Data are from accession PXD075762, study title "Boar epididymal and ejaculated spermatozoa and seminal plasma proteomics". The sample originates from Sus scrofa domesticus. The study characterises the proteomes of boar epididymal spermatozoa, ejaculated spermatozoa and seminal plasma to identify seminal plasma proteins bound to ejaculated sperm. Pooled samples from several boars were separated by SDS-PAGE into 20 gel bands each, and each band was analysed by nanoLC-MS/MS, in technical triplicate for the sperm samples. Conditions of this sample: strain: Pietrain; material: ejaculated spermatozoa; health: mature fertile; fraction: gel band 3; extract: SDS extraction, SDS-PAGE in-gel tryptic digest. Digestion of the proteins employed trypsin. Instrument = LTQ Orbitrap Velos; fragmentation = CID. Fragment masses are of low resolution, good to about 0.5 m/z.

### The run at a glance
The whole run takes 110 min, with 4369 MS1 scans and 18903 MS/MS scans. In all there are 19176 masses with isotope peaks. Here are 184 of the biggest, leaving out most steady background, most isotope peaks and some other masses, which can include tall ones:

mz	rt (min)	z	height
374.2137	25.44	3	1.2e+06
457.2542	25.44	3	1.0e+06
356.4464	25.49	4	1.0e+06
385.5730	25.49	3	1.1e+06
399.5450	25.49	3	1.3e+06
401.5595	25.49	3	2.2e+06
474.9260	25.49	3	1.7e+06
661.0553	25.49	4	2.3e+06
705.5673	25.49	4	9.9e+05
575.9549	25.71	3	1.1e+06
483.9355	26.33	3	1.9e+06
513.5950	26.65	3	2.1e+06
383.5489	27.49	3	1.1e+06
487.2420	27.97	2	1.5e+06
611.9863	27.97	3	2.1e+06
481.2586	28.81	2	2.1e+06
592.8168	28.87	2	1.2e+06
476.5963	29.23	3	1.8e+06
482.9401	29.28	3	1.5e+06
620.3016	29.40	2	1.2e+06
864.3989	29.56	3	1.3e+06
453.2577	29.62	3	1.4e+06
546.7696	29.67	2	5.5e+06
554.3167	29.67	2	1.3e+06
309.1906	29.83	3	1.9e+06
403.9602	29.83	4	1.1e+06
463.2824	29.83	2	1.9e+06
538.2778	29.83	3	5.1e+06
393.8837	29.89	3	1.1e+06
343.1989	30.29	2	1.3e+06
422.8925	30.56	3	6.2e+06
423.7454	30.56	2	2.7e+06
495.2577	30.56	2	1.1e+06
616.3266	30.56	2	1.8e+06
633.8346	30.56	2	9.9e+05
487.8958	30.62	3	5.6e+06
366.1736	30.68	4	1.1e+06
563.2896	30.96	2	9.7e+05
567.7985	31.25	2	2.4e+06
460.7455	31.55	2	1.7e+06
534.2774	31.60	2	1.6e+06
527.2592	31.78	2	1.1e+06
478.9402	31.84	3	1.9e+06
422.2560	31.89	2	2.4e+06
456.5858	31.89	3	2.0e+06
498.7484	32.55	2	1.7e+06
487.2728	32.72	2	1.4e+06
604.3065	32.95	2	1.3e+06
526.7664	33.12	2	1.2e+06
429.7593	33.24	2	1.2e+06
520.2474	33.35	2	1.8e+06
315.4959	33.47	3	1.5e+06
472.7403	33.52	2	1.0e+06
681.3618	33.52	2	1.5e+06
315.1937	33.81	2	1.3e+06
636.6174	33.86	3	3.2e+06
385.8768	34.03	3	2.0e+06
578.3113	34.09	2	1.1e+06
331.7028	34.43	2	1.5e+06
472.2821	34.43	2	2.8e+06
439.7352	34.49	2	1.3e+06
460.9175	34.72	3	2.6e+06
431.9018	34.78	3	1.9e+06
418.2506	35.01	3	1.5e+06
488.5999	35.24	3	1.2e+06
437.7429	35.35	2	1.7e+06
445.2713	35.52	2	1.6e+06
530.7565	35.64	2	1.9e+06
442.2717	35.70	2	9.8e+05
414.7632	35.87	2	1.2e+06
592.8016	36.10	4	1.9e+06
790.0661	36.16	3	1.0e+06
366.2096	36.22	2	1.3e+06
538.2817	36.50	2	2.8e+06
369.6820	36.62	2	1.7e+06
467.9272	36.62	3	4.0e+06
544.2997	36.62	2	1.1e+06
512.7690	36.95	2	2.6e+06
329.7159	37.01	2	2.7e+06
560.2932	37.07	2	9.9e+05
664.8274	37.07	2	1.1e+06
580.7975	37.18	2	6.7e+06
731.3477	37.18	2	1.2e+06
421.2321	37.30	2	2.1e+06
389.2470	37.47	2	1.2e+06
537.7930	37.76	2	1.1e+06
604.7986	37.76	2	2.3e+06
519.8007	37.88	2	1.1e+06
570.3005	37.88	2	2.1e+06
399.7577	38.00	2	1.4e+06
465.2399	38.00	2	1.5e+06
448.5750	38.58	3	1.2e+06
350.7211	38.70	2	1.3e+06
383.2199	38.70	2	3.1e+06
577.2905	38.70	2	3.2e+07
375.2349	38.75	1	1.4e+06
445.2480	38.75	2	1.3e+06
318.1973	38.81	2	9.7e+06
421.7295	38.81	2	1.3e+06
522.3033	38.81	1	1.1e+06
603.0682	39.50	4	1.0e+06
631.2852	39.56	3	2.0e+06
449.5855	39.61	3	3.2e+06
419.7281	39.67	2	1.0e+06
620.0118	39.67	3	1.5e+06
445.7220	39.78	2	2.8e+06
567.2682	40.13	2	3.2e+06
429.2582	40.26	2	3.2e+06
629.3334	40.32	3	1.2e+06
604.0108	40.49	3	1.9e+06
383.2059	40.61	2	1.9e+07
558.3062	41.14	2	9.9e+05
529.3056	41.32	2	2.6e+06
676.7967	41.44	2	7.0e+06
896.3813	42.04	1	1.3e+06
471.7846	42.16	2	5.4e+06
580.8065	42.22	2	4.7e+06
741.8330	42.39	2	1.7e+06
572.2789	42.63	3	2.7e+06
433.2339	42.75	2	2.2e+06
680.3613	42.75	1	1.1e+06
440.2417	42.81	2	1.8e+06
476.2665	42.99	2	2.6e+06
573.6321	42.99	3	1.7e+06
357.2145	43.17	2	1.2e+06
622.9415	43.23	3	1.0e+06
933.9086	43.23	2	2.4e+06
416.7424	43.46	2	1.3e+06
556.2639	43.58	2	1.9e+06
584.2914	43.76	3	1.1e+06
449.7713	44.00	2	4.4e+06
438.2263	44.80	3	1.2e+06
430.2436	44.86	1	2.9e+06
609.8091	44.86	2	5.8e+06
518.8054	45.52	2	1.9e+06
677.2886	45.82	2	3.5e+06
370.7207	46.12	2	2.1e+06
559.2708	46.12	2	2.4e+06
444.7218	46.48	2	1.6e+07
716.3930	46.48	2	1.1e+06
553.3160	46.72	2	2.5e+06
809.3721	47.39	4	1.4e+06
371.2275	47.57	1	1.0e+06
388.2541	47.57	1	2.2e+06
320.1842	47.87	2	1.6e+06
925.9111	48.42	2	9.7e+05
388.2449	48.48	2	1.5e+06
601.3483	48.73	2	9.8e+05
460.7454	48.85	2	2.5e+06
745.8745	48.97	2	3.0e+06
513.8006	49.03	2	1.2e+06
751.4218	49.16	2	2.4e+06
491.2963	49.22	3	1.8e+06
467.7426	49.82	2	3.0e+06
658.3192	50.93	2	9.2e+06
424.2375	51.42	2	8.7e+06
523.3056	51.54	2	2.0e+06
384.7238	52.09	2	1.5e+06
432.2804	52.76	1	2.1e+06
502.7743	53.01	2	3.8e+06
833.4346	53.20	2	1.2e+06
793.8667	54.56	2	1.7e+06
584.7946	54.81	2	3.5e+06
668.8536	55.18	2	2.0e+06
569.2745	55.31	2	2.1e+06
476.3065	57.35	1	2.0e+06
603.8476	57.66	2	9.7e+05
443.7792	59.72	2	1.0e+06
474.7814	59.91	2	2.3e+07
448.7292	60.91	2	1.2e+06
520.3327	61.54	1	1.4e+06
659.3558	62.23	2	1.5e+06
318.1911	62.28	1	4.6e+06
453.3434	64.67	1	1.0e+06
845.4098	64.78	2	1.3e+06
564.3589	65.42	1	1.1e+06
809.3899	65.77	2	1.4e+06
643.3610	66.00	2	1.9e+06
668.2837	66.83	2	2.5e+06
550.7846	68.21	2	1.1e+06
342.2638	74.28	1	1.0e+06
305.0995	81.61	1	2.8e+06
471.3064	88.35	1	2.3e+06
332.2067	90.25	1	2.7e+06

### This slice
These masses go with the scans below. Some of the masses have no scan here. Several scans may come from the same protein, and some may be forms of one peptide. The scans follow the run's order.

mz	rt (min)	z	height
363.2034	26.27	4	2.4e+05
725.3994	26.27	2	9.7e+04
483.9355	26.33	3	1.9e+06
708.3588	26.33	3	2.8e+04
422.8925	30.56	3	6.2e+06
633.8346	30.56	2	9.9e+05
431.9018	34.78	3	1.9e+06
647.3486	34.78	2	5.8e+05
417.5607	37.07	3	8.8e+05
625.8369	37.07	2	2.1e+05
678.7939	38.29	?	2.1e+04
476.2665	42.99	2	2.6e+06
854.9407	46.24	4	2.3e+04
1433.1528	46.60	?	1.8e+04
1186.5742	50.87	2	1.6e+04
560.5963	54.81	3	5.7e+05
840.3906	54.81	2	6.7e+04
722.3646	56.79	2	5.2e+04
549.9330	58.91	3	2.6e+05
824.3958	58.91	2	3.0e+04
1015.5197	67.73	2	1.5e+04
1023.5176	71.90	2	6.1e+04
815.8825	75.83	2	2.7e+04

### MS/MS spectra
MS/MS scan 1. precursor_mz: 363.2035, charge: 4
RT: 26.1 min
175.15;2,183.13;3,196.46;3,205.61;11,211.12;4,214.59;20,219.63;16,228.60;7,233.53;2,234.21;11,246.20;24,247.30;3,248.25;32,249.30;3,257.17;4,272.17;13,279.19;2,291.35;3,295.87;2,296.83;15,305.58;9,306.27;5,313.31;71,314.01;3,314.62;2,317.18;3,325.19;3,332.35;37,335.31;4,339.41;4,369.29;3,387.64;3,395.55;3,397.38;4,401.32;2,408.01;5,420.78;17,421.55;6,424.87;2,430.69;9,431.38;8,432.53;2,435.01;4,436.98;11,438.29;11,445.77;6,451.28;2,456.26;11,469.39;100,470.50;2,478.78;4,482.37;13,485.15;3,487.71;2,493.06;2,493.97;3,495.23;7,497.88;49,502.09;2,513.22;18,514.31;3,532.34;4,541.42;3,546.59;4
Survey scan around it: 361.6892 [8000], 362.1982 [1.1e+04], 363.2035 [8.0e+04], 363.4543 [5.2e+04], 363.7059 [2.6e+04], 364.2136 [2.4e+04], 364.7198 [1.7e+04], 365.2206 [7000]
Fragment annotation: 175.15 y1, 246.20 y2, 420.78 y7++, 469.39 y8++, 313.31 y8+++, 497.88 y9++, 332.35 y9+++, 272.17 b2, 369.29 b3, 456.26 b4, 513.22 b5, 305.58 b6++, 438.29 b4-H2O, 296.83 b6-H2O++, 514.31 b5 iso1
Top candidate: RDPSGPLPLRDAR, very strong, 99%
Source protein: alpha-mannosidase (MAN2C1, A0A8D1EYP5)

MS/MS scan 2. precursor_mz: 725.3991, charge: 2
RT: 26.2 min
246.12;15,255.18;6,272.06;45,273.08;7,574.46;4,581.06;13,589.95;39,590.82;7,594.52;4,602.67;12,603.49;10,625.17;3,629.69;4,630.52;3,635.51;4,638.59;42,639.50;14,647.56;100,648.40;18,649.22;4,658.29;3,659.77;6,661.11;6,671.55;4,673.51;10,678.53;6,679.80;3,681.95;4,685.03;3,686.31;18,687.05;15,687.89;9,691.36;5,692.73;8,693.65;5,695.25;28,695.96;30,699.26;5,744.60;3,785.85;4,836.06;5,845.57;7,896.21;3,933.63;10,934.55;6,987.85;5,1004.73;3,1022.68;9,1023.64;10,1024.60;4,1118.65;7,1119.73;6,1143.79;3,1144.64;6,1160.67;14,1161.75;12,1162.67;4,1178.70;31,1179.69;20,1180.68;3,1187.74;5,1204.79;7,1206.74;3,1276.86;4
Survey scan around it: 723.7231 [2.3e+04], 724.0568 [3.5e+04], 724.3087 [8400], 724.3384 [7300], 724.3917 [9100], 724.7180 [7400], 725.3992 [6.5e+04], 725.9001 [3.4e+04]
Fragment annotation: 246.12 y2, 1178.70 y11, 589.95 y11++, 647.56 y12++, 272.06 b2, 933.63 b9, 1204.79 b11, 1160.67 y11-H2O, 581.06 y11-H2O++, 255.18 b2-NH3, 1187.74 b11-NH3, 638.59 b12++ or y12-H2O++, 934.55 b9 iso1, 1161.75 y11-H2O iso1, 1179.69 y11 iso1
Top candidate: RDPSGPLPLRDAR, strong, 95%
Source protein: alpha-mannosidase (MAN2C1, A0A8D1EYP5)

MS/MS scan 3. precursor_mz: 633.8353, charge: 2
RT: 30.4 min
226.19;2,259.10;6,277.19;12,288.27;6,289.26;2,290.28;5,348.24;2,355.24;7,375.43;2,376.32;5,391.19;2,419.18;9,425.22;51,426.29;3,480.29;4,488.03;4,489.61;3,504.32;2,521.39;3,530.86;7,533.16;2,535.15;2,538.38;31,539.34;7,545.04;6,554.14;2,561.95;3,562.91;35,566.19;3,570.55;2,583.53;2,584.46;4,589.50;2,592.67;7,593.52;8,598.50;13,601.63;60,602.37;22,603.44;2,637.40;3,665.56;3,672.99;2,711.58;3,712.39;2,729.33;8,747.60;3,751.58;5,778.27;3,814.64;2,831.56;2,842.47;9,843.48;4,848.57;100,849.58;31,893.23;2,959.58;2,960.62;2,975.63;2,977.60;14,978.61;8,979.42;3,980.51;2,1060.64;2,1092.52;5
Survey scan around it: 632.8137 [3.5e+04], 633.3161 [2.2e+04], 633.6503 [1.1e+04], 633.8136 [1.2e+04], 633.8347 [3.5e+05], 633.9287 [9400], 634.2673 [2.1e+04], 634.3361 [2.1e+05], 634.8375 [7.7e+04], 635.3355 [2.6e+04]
Fragment annotation: 288.27 y2, 425.22 y3, 538.38 y4, 637.40 y5, 751.58 y6, 376.32 y6++, 848.57 y7, 977.60 y8, 562.91 y9++, 598.50 y10++, 290.28 b3, 419.18 b4, 729.33 b7, 842.47 b8, 1092.52 b10, 521.39 y4-NH3, 831.56 y7-NH3, 959.58 y8-H2O, 391.19 a4, 602.37 a6, 426.29 y3 iso1, 539.34 y4 iso1, 843.48 b8 iso1, 849.58 y7 iso1, 978.61 y8 iso1
Top candidate: AAM[Oxidation]EPNVIHIR, very strong, 99%
Source protein: Polycystin family receptor for egg jelly (A0A8D0Z542)

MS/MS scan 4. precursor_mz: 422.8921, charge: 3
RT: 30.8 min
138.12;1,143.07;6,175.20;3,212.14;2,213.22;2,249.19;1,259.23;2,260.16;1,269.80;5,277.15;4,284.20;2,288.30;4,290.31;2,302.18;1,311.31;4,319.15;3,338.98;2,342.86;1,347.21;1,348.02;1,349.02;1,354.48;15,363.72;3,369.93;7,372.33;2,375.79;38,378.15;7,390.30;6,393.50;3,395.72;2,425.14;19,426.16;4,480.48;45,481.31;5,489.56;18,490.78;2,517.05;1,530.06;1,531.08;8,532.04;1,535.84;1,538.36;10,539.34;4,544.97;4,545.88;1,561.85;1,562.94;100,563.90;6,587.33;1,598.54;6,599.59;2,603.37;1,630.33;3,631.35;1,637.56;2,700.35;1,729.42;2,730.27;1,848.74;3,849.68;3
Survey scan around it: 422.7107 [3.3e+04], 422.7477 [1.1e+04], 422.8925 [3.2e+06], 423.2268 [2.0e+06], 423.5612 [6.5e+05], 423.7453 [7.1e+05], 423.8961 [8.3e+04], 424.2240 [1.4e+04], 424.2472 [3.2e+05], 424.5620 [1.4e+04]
Same neutral mass as scan 3, at another charge and at about the same time. The peaks in common include scan 3's b7, y2, y4, y5, y7, y9++ and y10++.
Fragment annotation: 175.20 y1, 288.30 y2, 538.36 y4, 269.80 y4++, 637.56 y5, 848.74 y7, 489.56 y8++, 562.94 y9++, 375.79 y9+++, 598.54 y10++, 143.07 b2, 630.33 b6, 729.42 b7, 480.48 y8-H2O++, 425.14 y7++ or y3, 539.34 y4 iso1, 631.35 b6 iso1, 730.27 b7 iso1
Top candidate: AAM[Oxidation]EPNVIHIR, very strong, 99%
Source protein: Polycystin family receptor for egg jelly (A0A8D0Z542)

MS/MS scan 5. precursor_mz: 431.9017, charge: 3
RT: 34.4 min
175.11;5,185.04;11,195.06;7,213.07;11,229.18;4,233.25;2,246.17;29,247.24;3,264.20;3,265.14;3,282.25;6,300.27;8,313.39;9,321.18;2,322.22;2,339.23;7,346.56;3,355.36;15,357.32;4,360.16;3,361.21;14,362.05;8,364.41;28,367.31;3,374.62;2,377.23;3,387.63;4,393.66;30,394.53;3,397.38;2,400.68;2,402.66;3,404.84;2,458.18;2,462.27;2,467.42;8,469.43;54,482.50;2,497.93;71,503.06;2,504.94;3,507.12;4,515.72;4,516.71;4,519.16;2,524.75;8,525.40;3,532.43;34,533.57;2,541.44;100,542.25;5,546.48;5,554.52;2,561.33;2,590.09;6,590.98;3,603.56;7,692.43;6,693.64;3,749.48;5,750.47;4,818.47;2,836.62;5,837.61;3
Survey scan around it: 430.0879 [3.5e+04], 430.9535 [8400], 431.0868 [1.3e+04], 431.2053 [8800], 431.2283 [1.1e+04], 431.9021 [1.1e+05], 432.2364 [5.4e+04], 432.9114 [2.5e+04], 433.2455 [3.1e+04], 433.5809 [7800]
Compared with scan 1, this peptide measures about 156.10 Da lighter. Shared peaks include scan 1's y1, y2, y8++, y8+++ and y9++. Moved by the same mass: scan 1's b3 to 213.07 (b2 here), b4 to 300.27 (b3 here).
Fragment annotation: 175.11 y1, 246.17 y2, 361.21 y3, 364.41 y6++, 469.43 y8++, 313.39 y8+++, 497.93 y9++, 541.44 y10++, 393.66 y11+++, 213.07 b2, 300.27 b3, 467.42 b9++, 524.75 b10++, 532.43 y10-H2O++, 195.06 b2-H2O, 185.04 a2, 355.36 y6-H2O++ or y10-H2O+++
Top candidate: DPSGPLPLRDAR, very strong, 99%
Source protein: alpha-mannosidase (MAN2C1, A0A8D1EYP5)

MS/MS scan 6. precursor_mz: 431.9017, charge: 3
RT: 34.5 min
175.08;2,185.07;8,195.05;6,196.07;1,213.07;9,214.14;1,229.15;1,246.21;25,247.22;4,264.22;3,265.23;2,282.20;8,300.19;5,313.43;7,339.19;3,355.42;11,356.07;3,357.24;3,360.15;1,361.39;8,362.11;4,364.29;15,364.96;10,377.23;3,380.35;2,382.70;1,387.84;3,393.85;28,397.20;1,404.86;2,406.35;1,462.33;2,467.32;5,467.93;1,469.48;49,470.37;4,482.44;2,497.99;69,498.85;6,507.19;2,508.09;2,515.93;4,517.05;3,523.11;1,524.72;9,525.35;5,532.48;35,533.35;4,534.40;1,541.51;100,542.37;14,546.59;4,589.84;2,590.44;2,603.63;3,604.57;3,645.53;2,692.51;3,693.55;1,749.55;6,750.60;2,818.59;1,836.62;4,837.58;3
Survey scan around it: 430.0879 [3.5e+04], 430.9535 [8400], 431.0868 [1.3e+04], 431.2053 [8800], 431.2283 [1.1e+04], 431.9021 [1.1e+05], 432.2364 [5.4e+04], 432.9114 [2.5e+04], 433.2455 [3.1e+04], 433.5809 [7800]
Same precursor as scan 5 and at about the same time. Shared peaks include scan 5's b10++, y1, y2, y6++, y8++, y9++, y10++ and y11+++.
Fragment annotation: 175.08 y1, 246.21 y2, 364.29 y6++, 469.48 y8++, 497.99 y9++, 541.51 y10++, 589.84 y11++, 393.85 y11+++, 213.07 b2, 300.19 b3, 357.24 b4, 467.32 b9++, 524.72 b10++, 532.48 y10-H2O++, 282.20 b3-H2O, 339.19 b4-H2O, 185.07 a2, 355.42 y6-H2O++ or y10-H2O+++, 361.39 y3 or y10+++
Top candidate: DPSGPLPLRDAR, very strong, 99%
Source protein: alpha-mannosidase (MAN2C1, A0A8D1EYP5)

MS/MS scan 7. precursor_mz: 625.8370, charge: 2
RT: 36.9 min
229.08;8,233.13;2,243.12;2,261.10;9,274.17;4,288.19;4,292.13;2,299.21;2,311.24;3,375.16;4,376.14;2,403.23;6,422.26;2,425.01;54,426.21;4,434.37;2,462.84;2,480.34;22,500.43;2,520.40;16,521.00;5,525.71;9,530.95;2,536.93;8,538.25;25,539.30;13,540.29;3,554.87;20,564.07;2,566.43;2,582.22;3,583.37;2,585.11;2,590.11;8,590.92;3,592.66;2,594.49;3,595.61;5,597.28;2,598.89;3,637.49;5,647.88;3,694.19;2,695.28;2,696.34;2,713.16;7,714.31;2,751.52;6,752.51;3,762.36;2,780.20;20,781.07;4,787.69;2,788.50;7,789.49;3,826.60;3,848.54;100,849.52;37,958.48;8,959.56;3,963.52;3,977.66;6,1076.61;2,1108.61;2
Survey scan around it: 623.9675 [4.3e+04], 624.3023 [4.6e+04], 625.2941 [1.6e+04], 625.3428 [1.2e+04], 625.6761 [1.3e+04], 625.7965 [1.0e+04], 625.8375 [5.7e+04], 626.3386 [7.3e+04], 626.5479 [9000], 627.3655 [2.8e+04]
Relative to scan 4, the neutral mass is about 16.00 Da lighter. The peaks in common include that scan's y2, y4, y5 and y7. Moved by the same mass, divided by the ion's charge: that scan's y9++ to 554.87.
Fragment annotation: 288.19 y2, 538.25 y4, 637.49 y5, 751.52 y6, 848.54 y7, 977.66 y8, 1108.61 y9, 554.87 y9++, 274.17 b3, 403.23 b4, 826.60 b8, 963.52 b9, 1076.61 b10, 520.40 y4-H2O, 480.34 y8-H2O++, 695.28 b7-H2O, 375.16 a4, 425.01 y7++ or y3, 752.51 y6 iso1, 849.52 y7 iso1
Top candidate: AAMEPNVIHIR, very strong, 99%
Source protein: Polycystin family receptor for egg jelly (A0A8D0Z542)

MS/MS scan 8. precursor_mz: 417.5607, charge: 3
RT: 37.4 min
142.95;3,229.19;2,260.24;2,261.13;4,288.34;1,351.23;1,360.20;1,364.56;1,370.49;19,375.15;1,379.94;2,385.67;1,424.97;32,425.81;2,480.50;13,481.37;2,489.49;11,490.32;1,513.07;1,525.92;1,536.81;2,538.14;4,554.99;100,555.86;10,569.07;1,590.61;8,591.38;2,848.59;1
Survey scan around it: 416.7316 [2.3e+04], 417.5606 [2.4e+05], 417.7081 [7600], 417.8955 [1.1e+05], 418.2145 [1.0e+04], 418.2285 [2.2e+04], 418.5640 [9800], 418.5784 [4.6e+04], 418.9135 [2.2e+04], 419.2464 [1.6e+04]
Against scan 4, the neutral mass is about 15.99 Da lighter. Shared peaks include scan 4's b2, y4 and y8++. Moved by the same mass, divided by the ion's charge: scan 4's y9++ to 554.99, y9+++ to 370.49, y10++ to 590.61.
Fragment annotation: 538.14 y4, 489.49 y8++, 554.99 y9++, 370.49 y9+++, 590.61 y10++, 142.95 b2, 424.97 y3 or y7++, 480.50 y8-H2O++ or y8-NH3++
Top candidate: AAMEPNVIHIR, very strong, 99%
Source protein: Polycystin family receptor for egg jelly (A0A8D0Z542)

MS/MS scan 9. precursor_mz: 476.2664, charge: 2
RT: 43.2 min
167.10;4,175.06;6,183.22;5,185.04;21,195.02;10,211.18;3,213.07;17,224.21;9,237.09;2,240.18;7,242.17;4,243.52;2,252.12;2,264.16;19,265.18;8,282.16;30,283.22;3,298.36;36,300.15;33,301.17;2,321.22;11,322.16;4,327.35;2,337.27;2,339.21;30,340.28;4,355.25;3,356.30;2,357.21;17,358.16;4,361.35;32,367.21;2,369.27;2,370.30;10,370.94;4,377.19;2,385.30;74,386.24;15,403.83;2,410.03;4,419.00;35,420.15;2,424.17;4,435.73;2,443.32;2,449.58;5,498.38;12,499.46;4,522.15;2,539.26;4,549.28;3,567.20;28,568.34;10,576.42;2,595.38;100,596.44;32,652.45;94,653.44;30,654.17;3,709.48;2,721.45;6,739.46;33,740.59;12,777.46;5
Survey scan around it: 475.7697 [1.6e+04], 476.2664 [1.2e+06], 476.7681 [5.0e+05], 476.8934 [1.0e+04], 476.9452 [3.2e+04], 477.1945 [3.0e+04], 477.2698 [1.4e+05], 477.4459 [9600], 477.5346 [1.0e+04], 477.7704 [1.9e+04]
Against scan 5, this peptide measures about 342.17 Da lighter. Shared peaks include scan 5's b2, b3 and y1. Moved by the same mass, divided by the ion's charge: scan 5's y8++ to 298.36 (y5++ here), y10++ to 370.30 (y7++ here).
Fragment annotation: 175.06 y1, 385.30 y3, 498.38 y4, 595.38 y5, 298.36 y5++, 652.45 y6, 739.46 y7, 370.30 y7++, 419.00 y8++, 213.07 b2, 300.15 b3, 357.21 b4, 567.20 b6, 777.46 b8, 721.45 y7-H2O, 195.02 b2-H2O, 282.16 b3-H2O, 339.21 b4-H2O, 549.28 b6-H2O, 185.04 a2, 358.16 b4 iso1, 386.24 y3 iso1, 499.46 y4 iso1, 568.34 b6 iso1, 596.44 y5 iso1, 653.44 y6 iso1, 740.59 y7 iso1
Top candidate: DPSGPLPLR, very strong, 99%
Source protein: alpha-mannosidase (MAN2C1, A0A8D1EYP5)

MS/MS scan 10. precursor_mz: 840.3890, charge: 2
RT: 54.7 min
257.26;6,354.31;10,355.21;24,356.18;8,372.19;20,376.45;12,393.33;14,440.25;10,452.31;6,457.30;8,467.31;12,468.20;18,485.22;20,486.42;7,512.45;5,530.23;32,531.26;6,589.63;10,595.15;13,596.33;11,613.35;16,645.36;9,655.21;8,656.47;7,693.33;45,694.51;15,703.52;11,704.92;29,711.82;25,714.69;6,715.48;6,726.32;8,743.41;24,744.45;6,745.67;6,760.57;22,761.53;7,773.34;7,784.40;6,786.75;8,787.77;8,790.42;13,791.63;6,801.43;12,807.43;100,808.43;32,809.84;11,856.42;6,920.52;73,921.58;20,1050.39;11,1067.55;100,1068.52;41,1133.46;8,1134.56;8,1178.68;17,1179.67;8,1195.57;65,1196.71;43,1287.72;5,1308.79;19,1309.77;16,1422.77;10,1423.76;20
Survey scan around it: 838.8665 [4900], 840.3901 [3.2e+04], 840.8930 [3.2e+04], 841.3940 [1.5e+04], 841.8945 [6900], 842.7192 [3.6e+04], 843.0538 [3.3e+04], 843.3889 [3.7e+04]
Fragment annotation: 393.33 y2, 530.23 y3, 693.33 y4, 807.43 y5, 920.52 y6, 1067.55 y7, 1195.57 y8, 1308.79 y9, 655.21 y9++, 1422.77 y10, 711.82 y10++, 372.19 b3, 485.22 b4, 613.35 b5, 1287.72 b10, 512.45 y3-H2O, 790.42 y5-NH3, 1178.68 y8-NH3, 354.31 b3-H2O, 355.21 b3-NH3, 467.31 b4-H2O, 468.20 b4-NH3, 595.15 b5-H2O, 743.41 b6-NH3, 856.42 b7-NH3, 1133.46 b9-NH3, 457.30 a4, 760.57 y11++ or b6, 356.18 b3-NH3 iso1, 531.26 y3 iso1, 694.51 y4 iso1, 744.45 b6-NH3 iso1, 808.43 y5 iso1, 921.58 y6 iso1, 1068.52 y7 iso1, 1179.67 y8-NH3 iso1, 1196.71 y8 iso1, 1309.77 y9 iso1
Top candidate: C[Carbamidomethyl]PNLQFINYHW[Dioxidation]R, strong, 90%
Source protein: Polycystin family receptor for egg jelly (A0A8D0Z542)

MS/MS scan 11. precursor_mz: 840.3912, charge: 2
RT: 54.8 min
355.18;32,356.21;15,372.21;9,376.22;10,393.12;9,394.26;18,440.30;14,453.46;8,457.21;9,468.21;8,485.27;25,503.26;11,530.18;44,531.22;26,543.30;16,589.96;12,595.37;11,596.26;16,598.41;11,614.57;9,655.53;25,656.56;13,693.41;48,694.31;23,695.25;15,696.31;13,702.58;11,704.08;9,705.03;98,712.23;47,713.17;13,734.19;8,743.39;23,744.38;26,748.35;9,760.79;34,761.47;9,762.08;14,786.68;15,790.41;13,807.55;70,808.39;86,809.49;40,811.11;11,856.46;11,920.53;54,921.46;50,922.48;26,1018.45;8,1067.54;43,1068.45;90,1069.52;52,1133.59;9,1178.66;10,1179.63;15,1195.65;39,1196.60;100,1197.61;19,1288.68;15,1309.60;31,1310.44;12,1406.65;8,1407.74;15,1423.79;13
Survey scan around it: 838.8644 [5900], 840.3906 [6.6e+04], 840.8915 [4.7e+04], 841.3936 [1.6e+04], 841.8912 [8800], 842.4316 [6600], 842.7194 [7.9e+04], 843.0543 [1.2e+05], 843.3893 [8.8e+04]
Same precursor as scan 10 and at about the same time. The peaks in common include scan 10's b4, y3, y4, y5, y6, y7, y8 and y10++.
Fragment annotation: 530.18 y3, 693.41 y4, 807.55 y5, 920.53 y6, 1067.54 y7, 1195.65 y8, 598.41 y8++, 712.23 y10++, 760.79 y11++, 372.21 b3, 485.27 b4, 376.22 y2-NH3, 790.41 y5-NH3, 1178.66 y8-NH3, 355.18 b3-NH3, 468.21 b4-NH3, 595.37 b5-H2O, 596.26 b5-NH3, 743.39 b6-NH3, 856.46 b7-NH3, 1133.59 b9-NH3, 457.21 a4, 694.31 y4 iso1
Top candidate: C[Carbamidomethyl]PNLQFINYHW[Dioxidation]R, strong, 90%
Source protein: Polycystin family receptor for egg jelly (A0A8D0Z542)

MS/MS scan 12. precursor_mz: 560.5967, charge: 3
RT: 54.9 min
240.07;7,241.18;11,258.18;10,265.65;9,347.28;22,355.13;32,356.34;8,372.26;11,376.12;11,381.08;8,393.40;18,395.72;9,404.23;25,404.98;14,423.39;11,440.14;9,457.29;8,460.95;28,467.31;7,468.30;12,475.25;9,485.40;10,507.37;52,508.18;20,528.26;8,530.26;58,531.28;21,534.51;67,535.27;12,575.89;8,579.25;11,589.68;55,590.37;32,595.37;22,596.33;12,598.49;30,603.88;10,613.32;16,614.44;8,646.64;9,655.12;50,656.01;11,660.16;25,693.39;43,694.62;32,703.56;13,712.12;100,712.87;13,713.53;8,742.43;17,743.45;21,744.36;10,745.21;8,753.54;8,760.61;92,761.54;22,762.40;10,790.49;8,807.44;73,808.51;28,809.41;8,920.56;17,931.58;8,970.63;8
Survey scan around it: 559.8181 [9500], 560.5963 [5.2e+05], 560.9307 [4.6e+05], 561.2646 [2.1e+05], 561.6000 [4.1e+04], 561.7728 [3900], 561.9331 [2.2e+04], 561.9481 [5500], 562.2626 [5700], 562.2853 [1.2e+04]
Same neutral mass as scan 11, at another charge and at about the same time. Shared peaks include that scan's b3, y3, y4, y5, y6, y8++, y10++ and y11++.
Fragment annotation: 393.40 y2, 530.26 y3, 693.39 y4, 347.28 y4++, 807.44 y5, 920.56 y6, 460.95 y6++, 534.51 y7++, 598.49 y8++, 655.12 y9++, 712.12 y10++, 475.25 y10+++, 760.61 y11++, 507.37 y11+++, 258.18 b2, 372.26 b3, 613.32 b5, 381.08 b6++, 575.89 b9++, 753.54 b11++, 790.49 y5-NH3, 240.07 b2-H2O, 355.13 b3-NH3, 467.31 b4-H2O, 468.30 b4-NH3, 595.37 b5-H2O, 970.63 b8-NH3, 485.40 b4 or b8-H2O++, 531.28 y3 iso1, 614.44 b5 iso1, 808.51 y5 iso1
Top candidate: C[Carbamidomethyl]PNLQFINYHW[Dioxidation]R, strong, 90%
Source protein: Polycystin family receptor for egg jelly (A0A8D0Z542)

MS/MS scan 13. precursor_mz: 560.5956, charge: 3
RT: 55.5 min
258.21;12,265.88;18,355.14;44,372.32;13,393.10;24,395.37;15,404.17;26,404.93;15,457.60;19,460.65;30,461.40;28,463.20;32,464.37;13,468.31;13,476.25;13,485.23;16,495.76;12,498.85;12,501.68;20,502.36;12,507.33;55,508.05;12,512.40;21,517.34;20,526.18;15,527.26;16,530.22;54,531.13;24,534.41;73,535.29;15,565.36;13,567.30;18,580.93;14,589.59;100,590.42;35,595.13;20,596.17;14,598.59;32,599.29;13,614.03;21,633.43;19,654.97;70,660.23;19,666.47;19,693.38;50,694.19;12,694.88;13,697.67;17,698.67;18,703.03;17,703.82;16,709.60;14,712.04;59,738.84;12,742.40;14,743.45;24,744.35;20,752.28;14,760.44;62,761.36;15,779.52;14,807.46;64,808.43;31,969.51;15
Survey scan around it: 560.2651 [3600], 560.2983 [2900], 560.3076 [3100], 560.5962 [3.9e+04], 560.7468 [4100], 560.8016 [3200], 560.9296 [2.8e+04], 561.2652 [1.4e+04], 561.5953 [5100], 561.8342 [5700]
The same neutral mass as scan 10, in a different charge state. Recurring here: scan 10's b4, y2, y3, y4, y5, y9++ and y10++.
Fragment annotation: 393.10 y2, 530.22 y3, 265.88 y3++, 693.38 y4, 807.46 y5, 460.65 y6++, 534.41 y7++, 598.59 y8++, 654.97 y9++, 712.04 y10++, 507.33 y11+++, 258.21 b2, 485.23 b4, 760.44 b6 or y11++, 531.13 y3 iso1, 694.19 y4 iso1, 808.43 y5 iso1
Top candidate: C[Carbamidomethyl]PNLQFINYHW[Dioxidation]R, strong, 85% / another sequence or form, very weak, 15%
Source protein: Polycystin family receptor for egg jelly (A0A8D0Z542)

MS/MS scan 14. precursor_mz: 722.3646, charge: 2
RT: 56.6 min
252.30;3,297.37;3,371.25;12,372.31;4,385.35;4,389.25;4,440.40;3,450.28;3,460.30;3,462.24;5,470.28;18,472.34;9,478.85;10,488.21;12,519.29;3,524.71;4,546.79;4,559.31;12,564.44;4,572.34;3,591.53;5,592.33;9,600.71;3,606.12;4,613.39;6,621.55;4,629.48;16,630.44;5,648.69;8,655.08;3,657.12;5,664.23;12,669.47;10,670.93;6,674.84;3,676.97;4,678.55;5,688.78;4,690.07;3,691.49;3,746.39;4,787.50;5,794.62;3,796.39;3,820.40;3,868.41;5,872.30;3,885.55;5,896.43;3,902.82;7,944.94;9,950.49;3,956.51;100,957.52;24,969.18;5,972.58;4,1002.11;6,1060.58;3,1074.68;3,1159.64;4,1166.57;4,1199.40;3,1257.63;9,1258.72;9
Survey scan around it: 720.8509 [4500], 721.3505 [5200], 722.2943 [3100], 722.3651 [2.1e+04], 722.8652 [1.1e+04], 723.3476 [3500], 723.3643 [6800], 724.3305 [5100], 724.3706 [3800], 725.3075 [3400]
Fragment annotation: 385.35 y3, 472.34 y4, 559.31 y5, 956.51 y8, 478.85 y8++, 1257.63 y11, 629.48 y11++, 389.25 b4, 488.21 b5, 885.55 b8, 972.58 b9, 371.25 b4-H2O, 470.28 b5-H2O, 868.41 b8-NH3, 460.30 a5, 372.31 b4-H2O iso1, 957.52 y8 iso1
Top candidate: SVSDVPNWSSPLR, very strong, 99%
Source protein: Polycystin family receptor for egg jelly (A0A8D0Z542)

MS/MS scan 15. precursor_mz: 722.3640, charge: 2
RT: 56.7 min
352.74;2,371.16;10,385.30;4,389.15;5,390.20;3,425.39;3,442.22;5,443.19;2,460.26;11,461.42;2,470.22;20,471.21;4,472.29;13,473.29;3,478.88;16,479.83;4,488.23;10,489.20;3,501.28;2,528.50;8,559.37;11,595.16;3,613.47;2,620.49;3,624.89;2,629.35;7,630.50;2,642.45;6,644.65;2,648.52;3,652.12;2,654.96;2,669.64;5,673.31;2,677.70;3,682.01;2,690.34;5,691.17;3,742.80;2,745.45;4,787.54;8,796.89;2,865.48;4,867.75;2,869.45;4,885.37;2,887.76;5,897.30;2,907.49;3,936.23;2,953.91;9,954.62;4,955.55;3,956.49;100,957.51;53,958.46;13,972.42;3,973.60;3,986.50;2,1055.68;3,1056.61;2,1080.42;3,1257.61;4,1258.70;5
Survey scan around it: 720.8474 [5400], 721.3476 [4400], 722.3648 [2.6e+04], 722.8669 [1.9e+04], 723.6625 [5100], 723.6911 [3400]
The same precursor as scan 14 and at about the same time. The peaks in common include scan 14's b9, y3, y4, y5, y8, y8++, y11 and y11++.
Fragment annotation: 385.30 y3, 472.29 y4, 559.37 y5, 745.45 y6, 956.49 y8, 478.88 y8++, 1055.68 y9, 1257.61 y11, 629.35 y11++, 389.15 b4, 488.23 b5, 885.37 b8, 972.42 b9, 371.16 b4-H2O, 470.22 b5-H2O, 460.26 a5, 473.29 y4 iso1, 489.20 b5 iso1, 957.51 y8 iso1, 1056.61 y9 iso1
Top candidate: SVSDVPNWSSPLR, very strong, 99%
Source protein: Polycystin family receptor for egg jelly (A0A8D0Z542)

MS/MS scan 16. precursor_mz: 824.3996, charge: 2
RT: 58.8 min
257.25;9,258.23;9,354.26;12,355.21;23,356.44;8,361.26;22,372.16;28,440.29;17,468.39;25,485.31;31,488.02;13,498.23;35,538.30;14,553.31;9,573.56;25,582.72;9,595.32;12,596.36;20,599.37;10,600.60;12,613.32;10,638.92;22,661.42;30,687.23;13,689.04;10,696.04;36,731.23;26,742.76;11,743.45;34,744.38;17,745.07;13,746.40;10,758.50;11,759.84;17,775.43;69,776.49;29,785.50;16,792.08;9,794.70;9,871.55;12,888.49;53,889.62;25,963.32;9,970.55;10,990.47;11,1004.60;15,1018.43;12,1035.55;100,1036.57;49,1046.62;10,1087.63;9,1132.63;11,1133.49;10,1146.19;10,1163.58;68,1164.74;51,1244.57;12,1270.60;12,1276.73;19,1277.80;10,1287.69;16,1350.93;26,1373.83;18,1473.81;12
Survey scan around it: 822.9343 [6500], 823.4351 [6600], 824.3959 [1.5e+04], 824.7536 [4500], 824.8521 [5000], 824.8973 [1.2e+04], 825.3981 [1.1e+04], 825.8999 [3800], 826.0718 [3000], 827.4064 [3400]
Relative to scan 10, this peptide measures about 31.98 Da lighter. Shared peaks include that scan's b3, b4, b5 and b10. Moved by the same mass: that scan's y2 to 361.26, y3 to 498.23, y4 to 661.42, y5 to 775.43, y6 to 888.49.
Fragment annotation: 361.26 y2, 498.23 y3, 661.42 y4, 775.43 y5, 888.49 y6, 1035.55 y7, 1163.58 y8, 1276.73 y9, 638.92 y9++, 696.04 y10++, 258.23 b2, 372.16 b3, 485.31 b4, 613.32 b5, 1287.69 b10, 1473.81 b11, 354.26 b3-H2O, 355.21 b3-NH3, 595.32 b5-H2O, 596.36 b5-NH3, 970.55 b8-NH3, 1132.63 b9-H2O, 1270.60 b10-NH3, 776.49 y5 iso1, 889.62 y6 iso1, 1036.57 y7 iso1, 1133.49 b9-H2O iso1, 1164.74 y8 iso1, 1277.80 y9 iso1
Top candidate: C[Carbamidomethyl]PNLQFINYHWR, very strong, 99%
Source protein: Polycystin family receptor for egg jelly (A0A8D0Z542)

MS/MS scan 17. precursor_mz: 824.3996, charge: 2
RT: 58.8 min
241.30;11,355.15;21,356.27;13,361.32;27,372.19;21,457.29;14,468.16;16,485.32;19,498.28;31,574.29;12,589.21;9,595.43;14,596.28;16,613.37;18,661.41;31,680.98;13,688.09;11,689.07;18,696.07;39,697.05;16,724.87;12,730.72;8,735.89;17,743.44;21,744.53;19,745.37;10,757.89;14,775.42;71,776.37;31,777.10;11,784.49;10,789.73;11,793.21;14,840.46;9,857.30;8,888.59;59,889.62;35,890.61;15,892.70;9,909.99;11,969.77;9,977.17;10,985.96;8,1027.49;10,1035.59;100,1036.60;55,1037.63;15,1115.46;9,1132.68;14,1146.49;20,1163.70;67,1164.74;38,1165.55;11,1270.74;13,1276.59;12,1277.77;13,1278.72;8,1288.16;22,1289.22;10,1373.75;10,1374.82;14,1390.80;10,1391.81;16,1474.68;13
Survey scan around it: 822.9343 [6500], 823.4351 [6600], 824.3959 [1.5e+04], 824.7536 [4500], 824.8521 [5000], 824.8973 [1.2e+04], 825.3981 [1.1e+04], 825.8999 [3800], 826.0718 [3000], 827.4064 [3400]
Same precursor as scan 16 and at about the same time. The peaks in common include scan 16's y3, y4, y5, y6, y7, y8, y9 and y10++.
Fragment annotation: 361.32 y2, 498.28 y3, 661.41 y4, 775.42 y5, 888.59 y6, 1035.59 y7, 1163.70 y8, 1276.59 y9, 1390.80 y10, 696.07 y10++, 372.19 b3, 485.32 b4, 613.37 b5, 1373.75 y10-NH3, 355.15 b3-NH3, 595.43 b5-H2O, 596.28 b5-NH3, 743.44 b6-NH3, 1132.68 b9-H2O, 1270.74 b10-NH3, 457.29 a4, 776.37 y5 iso1, 889.62 y6 iso1, 1036.60 y7 iso1, 1164.74 y8 iso1
Top candidate: C[Carbamidomethyl]PNLQFINYHWR, very strong, 99%
Source protein: Polycystin family receptor for egg jelly (A0A8D0Z542)

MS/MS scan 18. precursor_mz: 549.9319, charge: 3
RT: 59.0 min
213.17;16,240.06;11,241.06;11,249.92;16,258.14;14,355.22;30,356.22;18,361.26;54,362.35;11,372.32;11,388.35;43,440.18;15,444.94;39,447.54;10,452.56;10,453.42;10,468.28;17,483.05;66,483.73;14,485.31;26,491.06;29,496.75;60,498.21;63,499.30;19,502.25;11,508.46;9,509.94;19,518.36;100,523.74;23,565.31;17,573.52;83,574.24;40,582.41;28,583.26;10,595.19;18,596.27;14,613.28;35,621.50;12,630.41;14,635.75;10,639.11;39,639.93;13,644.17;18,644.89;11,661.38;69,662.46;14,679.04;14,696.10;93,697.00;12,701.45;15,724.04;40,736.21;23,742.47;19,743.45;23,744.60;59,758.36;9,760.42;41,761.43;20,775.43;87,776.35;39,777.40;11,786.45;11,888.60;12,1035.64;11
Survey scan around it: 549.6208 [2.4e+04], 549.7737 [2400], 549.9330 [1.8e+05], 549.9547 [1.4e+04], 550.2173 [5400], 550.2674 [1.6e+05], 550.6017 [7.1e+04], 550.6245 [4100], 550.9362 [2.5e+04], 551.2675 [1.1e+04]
Same neutral mass as scan 16, at another charge and at about the same time. The peaks in common include scan 16's y2, y3, y4, y5, y6, y7, y9++ and y10++.
Fragment annotation: 361.26 y2, 498.21 y3, 249.92 y3++, 661.38 y4, 775.43 y5, 388.35 y5++, 888.60 y6, 444.94 y6++, 1035.64 y7, 518.36 y7++, 582.41 y8++, 639.11 y9++, 696.10 y10++, 744.60 y11++, 496.75 y11+++, 258.14 b2, 485.31 b4, 613.28 b5, 760.42 b6, 758.36 y5-NH3, 468.28 b4-NH3, 362.35 y2 iso1, 499.30 y3 iso1, 662.46 y4 iso1, 761.43 b6 iso1, 776.35 y5 iso1
Top candidate: C[Carbamidomethyl]PNLQFINYHWR, very strong, 99%
Source protein: Polycystin family receptor for egg jelly (A0A8D0Z542)

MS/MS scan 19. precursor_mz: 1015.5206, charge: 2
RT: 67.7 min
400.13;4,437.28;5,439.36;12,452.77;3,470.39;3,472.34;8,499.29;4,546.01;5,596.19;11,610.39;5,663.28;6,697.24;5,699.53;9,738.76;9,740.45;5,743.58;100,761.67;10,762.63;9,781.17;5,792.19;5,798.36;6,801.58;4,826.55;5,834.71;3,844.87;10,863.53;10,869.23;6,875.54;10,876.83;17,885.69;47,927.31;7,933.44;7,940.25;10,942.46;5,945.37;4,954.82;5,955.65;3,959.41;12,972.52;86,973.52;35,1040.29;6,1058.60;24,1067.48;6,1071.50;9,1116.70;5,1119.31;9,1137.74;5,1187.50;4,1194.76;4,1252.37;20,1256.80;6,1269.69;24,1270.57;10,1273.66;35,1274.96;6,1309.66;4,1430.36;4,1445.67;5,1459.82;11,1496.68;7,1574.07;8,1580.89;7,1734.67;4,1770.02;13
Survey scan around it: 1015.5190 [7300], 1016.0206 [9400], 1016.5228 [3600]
Fragment annotation: 472.34 y4, 761.67 y6, 875.54 y7, 972.52 y8, 1071.50 y9, 1273.66 y11, 1459.82 y13, 1770.02 y16, 885.69 y16++, 959.41 b9, 1058.60 b10, 1269.69 b12, 743.58 y6-H2O, 439.36 b4-H2O, 740.45 b7-NH3, 826.55 b8-H2O, 942.46 b9-NH3, 1137.74 b11-H2O, 973.52 y8 iso1, 1270.57 b12 iso1
Top candidate: LFPVNSVSDVPNW[Oxidation]SSPLR, moderate, 65% / LFPVNSVSDVPNWSSP[Oxidation]LR, very weak, 5% / another sequence or form, very weak, 30%
The fragments leave the site open.
Source protein: Polycystin family receptor for egg jelly (A0A8D0Z542), if the peptide is right

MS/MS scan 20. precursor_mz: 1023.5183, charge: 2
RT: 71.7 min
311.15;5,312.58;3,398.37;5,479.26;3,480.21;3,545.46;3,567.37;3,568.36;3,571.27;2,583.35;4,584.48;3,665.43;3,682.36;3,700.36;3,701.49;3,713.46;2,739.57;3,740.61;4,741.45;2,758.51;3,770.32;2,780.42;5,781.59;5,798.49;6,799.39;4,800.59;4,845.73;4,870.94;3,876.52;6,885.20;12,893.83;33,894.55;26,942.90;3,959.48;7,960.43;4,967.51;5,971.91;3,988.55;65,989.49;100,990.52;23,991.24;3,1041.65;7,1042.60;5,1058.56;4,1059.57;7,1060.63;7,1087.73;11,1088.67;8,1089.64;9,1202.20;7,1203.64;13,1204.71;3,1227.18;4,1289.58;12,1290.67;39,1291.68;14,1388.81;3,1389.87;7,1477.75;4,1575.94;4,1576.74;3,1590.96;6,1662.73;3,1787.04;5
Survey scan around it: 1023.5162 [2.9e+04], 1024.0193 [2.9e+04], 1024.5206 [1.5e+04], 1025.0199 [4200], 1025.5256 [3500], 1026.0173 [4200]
Fragment annotation: 988.55 y8, 1087.73 y9, 1289.58 y11, 1388.81 y12, 893.83 y16++, 571.27 b5, 959.48 b9, 1058.56 b10, 739.57 b7-H2O, 1041.65 b10-NH3, 960.43 b9 iso1, 1042.60 b10-NH3 iso1, 1088.67 y9 iso1
Top candidate: LFPVNSVSDVPNW[Dioxidation]SSPLR, very weak, 35% / another sequence or form, moderate, 65%
Source protein: Polycystin family receptor for egg jelly (A0A8D0Z542), if the peptide is right

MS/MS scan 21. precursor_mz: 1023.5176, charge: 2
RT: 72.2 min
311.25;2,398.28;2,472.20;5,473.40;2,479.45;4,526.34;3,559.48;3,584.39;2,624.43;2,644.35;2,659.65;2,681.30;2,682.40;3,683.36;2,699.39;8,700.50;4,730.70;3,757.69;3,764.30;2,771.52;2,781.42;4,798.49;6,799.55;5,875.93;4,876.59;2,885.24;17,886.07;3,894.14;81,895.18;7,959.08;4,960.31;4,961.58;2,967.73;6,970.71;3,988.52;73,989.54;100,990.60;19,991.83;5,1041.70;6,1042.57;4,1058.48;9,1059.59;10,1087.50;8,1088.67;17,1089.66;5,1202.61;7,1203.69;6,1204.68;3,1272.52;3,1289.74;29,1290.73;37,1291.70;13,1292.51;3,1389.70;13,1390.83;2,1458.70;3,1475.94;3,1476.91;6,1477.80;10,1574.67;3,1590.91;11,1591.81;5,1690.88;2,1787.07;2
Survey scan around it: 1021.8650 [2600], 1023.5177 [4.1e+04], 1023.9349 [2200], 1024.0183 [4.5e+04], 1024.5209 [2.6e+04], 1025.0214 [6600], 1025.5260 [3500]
Fragment annotation: 472.20 y4, 559.48 y5, 988.52 y8, 1087.50 y9, 1202.61 y10, 1289.74 y11, 1475.94 y13, 1058.48 b10, 1574.67 b14, 1272.52 y11-NH3, 1458.70 y13-NH3, 1041.70 b10-NH3, 1042.57 b10-NH3 iso1, 1203.69 y10 iso1
Top candidate: LFPVNSVSDVPNW[Dioxidation]SSPLR, weak, 40% / another sequence or form, weak, 60%
Source protein: Polycystin family receptor for egg jelly (A0A8D0Z542), if the peptide is right

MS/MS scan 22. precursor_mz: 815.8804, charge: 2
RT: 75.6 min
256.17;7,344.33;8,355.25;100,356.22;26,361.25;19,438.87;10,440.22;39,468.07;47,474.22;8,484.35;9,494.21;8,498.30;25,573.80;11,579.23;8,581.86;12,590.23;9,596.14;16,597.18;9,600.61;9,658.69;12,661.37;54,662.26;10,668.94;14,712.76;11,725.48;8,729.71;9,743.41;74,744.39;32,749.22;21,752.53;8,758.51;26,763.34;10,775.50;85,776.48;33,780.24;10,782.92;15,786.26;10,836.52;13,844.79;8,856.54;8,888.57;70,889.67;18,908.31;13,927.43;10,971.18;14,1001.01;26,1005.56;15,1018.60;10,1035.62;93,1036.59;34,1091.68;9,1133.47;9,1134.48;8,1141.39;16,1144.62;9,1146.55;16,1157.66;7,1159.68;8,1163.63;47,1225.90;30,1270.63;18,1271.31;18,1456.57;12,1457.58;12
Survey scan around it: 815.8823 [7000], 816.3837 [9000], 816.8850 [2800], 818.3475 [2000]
Compared with scan 18, the neutral mass is about 17.03 Da lighter. The peaks in common include scan 18's y2, y3, y4, y5, y6 and y7. Shifted by that mass: that scan's b4 to 468.07, b6 to 743.41.
Fragment annotation: 361.25 y2, 498.30 y3, 661.37 y4, 775.50 y5, 888.57 y6, 1035.62 y7, 1163.63 y8, 355.25 b3, 468.07 b4, 743.41 b6, 856.54 b7, 1133.47 b9, 1270.63 b10, 1456.57 b11, 344.33 y2-NH3, 579.23 b5-NH3, 440.22 a4, 356.22 b3 iso1, 662.26 y4 iso1, 744.39 b6 iso1, 776.48 y5 iso1, 889.67 y6 iso1, 1036.59 y7 iso1, 1134.48 b9 iso1, 1457.58 b11 iso1
Top candidate: C[Pyro-carbamidomethyl]PNLQFINYHWR, moderate, 75% / another sequence or form, very weak, 25%
Source protein: Polycystin family receptor for egg jelly (A0A8D0Z542), if the peptide is right

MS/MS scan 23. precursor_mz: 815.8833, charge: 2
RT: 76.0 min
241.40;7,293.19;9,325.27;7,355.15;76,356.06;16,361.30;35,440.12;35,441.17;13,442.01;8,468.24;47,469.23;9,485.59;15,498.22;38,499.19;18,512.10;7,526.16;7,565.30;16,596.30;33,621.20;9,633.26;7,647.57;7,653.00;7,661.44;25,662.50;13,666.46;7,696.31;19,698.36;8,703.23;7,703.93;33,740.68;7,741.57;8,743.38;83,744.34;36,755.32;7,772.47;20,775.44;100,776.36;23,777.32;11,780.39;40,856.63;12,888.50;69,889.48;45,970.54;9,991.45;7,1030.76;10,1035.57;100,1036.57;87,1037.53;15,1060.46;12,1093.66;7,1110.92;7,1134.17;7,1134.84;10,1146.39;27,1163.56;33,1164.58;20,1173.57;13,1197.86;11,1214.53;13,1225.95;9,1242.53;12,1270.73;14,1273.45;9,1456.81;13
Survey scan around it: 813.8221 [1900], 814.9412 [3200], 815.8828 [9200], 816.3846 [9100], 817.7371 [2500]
Against scan 18, the neutral mass is about 17.02 Da lighter. The peaks in common include scan 18's y2, y3, y4, y5, y6 and y7. Moved by the same mass: that scan's b4 to 468.24, b5 to 596.30, b6 to 743.38.
Fragment annotation: 361.30 y2, 498.22 y3, 661.44 y4, 775.44 y5, 888.50 y6, 1035.57 y7, 1163.56 y8, 355.15 b3, 468.24 b4, 596.30 b5, 743.38 b6, 970.54 b8, 1270.73 b10, 1456.81 b11, 356.06 b3 iso1, 469.23 b4 iso1, 662.50 y4 iso1, 744.34 b6 iso1, 776.36 y5 iso1, 889.48 y6 iso1, 1164.58 y8 iso1
Top candidate: C[Pyro-carbamidomethyl]PNLQFINYHWR, moderate, 75% / another sequence or form, very weak, 25%
Source protein: Polycystin family receptor for egg jelly (A0A8D0Z542), if the peptide is right

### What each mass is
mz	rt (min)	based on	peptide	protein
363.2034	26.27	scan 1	RDPSGPLPLRDAR	MAN2C1
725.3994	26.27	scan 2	RDPSGPLPLRDAR	MAN2C1
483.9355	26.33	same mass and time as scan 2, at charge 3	RDPSGPLPLRDAR	MAN2C1
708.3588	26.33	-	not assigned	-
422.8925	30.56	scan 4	AAM[Oxidation]EPNVIHIR	Polycystin family receptor for egg jelly (A0A8D0Z542)
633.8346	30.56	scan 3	AAM[Oxidation]EPNVIHIR	Polycystin family receptor for egg jelly (A0A8D0Z542)
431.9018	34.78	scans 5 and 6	DPSGPLPLRDAR	MAN2C1
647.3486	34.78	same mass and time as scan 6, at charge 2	DPSGPLPLRDAR	MAN2C1
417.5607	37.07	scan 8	AAMEPNVIHIR	Polycystin family receptor for egg jelly (A0A8D0Z542)
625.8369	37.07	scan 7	AAMEPNVIHIR	Polycystin family receptor for egg jelly (A0A8D0Z542)
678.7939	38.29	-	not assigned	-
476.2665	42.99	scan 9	DPSGPLPLR	MAN2C1
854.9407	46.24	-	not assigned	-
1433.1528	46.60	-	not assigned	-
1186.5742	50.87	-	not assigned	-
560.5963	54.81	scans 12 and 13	C[Carbamidomethyl]PNLQFINYHW[Dioxidation]R	Polycystin family receptor for egg jelly (A0A8D0Z542)
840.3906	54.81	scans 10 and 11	C[Carbamidomethyl]PNLQFINYHW[Dioxidation]R	Polycystin family receptor for egg jelly (A0A8D0Z542)
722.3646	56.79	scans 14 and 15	SVSDVPNWSSPLR	Polycystin family receptor for egg jelly (A0A8D0Z542)
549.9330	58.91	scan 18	C[Carbamidomethyl]PNLQFINYHWR	Polycystin family receptor for egg jelly (A0A8D0Z542)
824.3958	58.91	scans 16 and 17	C[Carbamidomethyl]PNLQFINYHWR	Polycystin family receptor for egg jelly (A0A8D0Z542)
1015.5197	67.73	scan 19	LFPVNSVSDVPNW[Oxidation]SSPLR (uncertain)	Polycystin family receptor for egg jelly (A0A8D0Z542), if the peptide is right
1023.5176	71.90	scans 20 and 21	LFPVNSVSDVPNW[Dioxidation]SSPLR (only a guess)	Polycystin family receptor for egg jelly (A0A8D0Z542), if the peptide is right
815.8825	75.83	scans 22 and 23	C[Pyro-carbamidomethyl]PNLQFINYHWR (uncertain)	Polycystin family receptor for egg jelly (A0A8D0Z542), if the peptide is right

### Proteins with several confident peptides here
- Scans 1, 2, 5, 6 and 9: 3 peptides of alpha-mannosidase (MAN2C1, A0A8D1EYP5). These scans cover residues 1035-1047 of its 1069 residues.
- Scans 3, 4, 7, 8, 10, 11, 12, 13, 14, 15, 16, 17 and 18: 3 peptides of Polycystin family receptor for egg jelly (A0A8D0Z542). These scans cover residues 244-255, 261-273 and 279-289 of its 2256 residues. Scans 19, 20, 21, 22 and 23 may belong here too.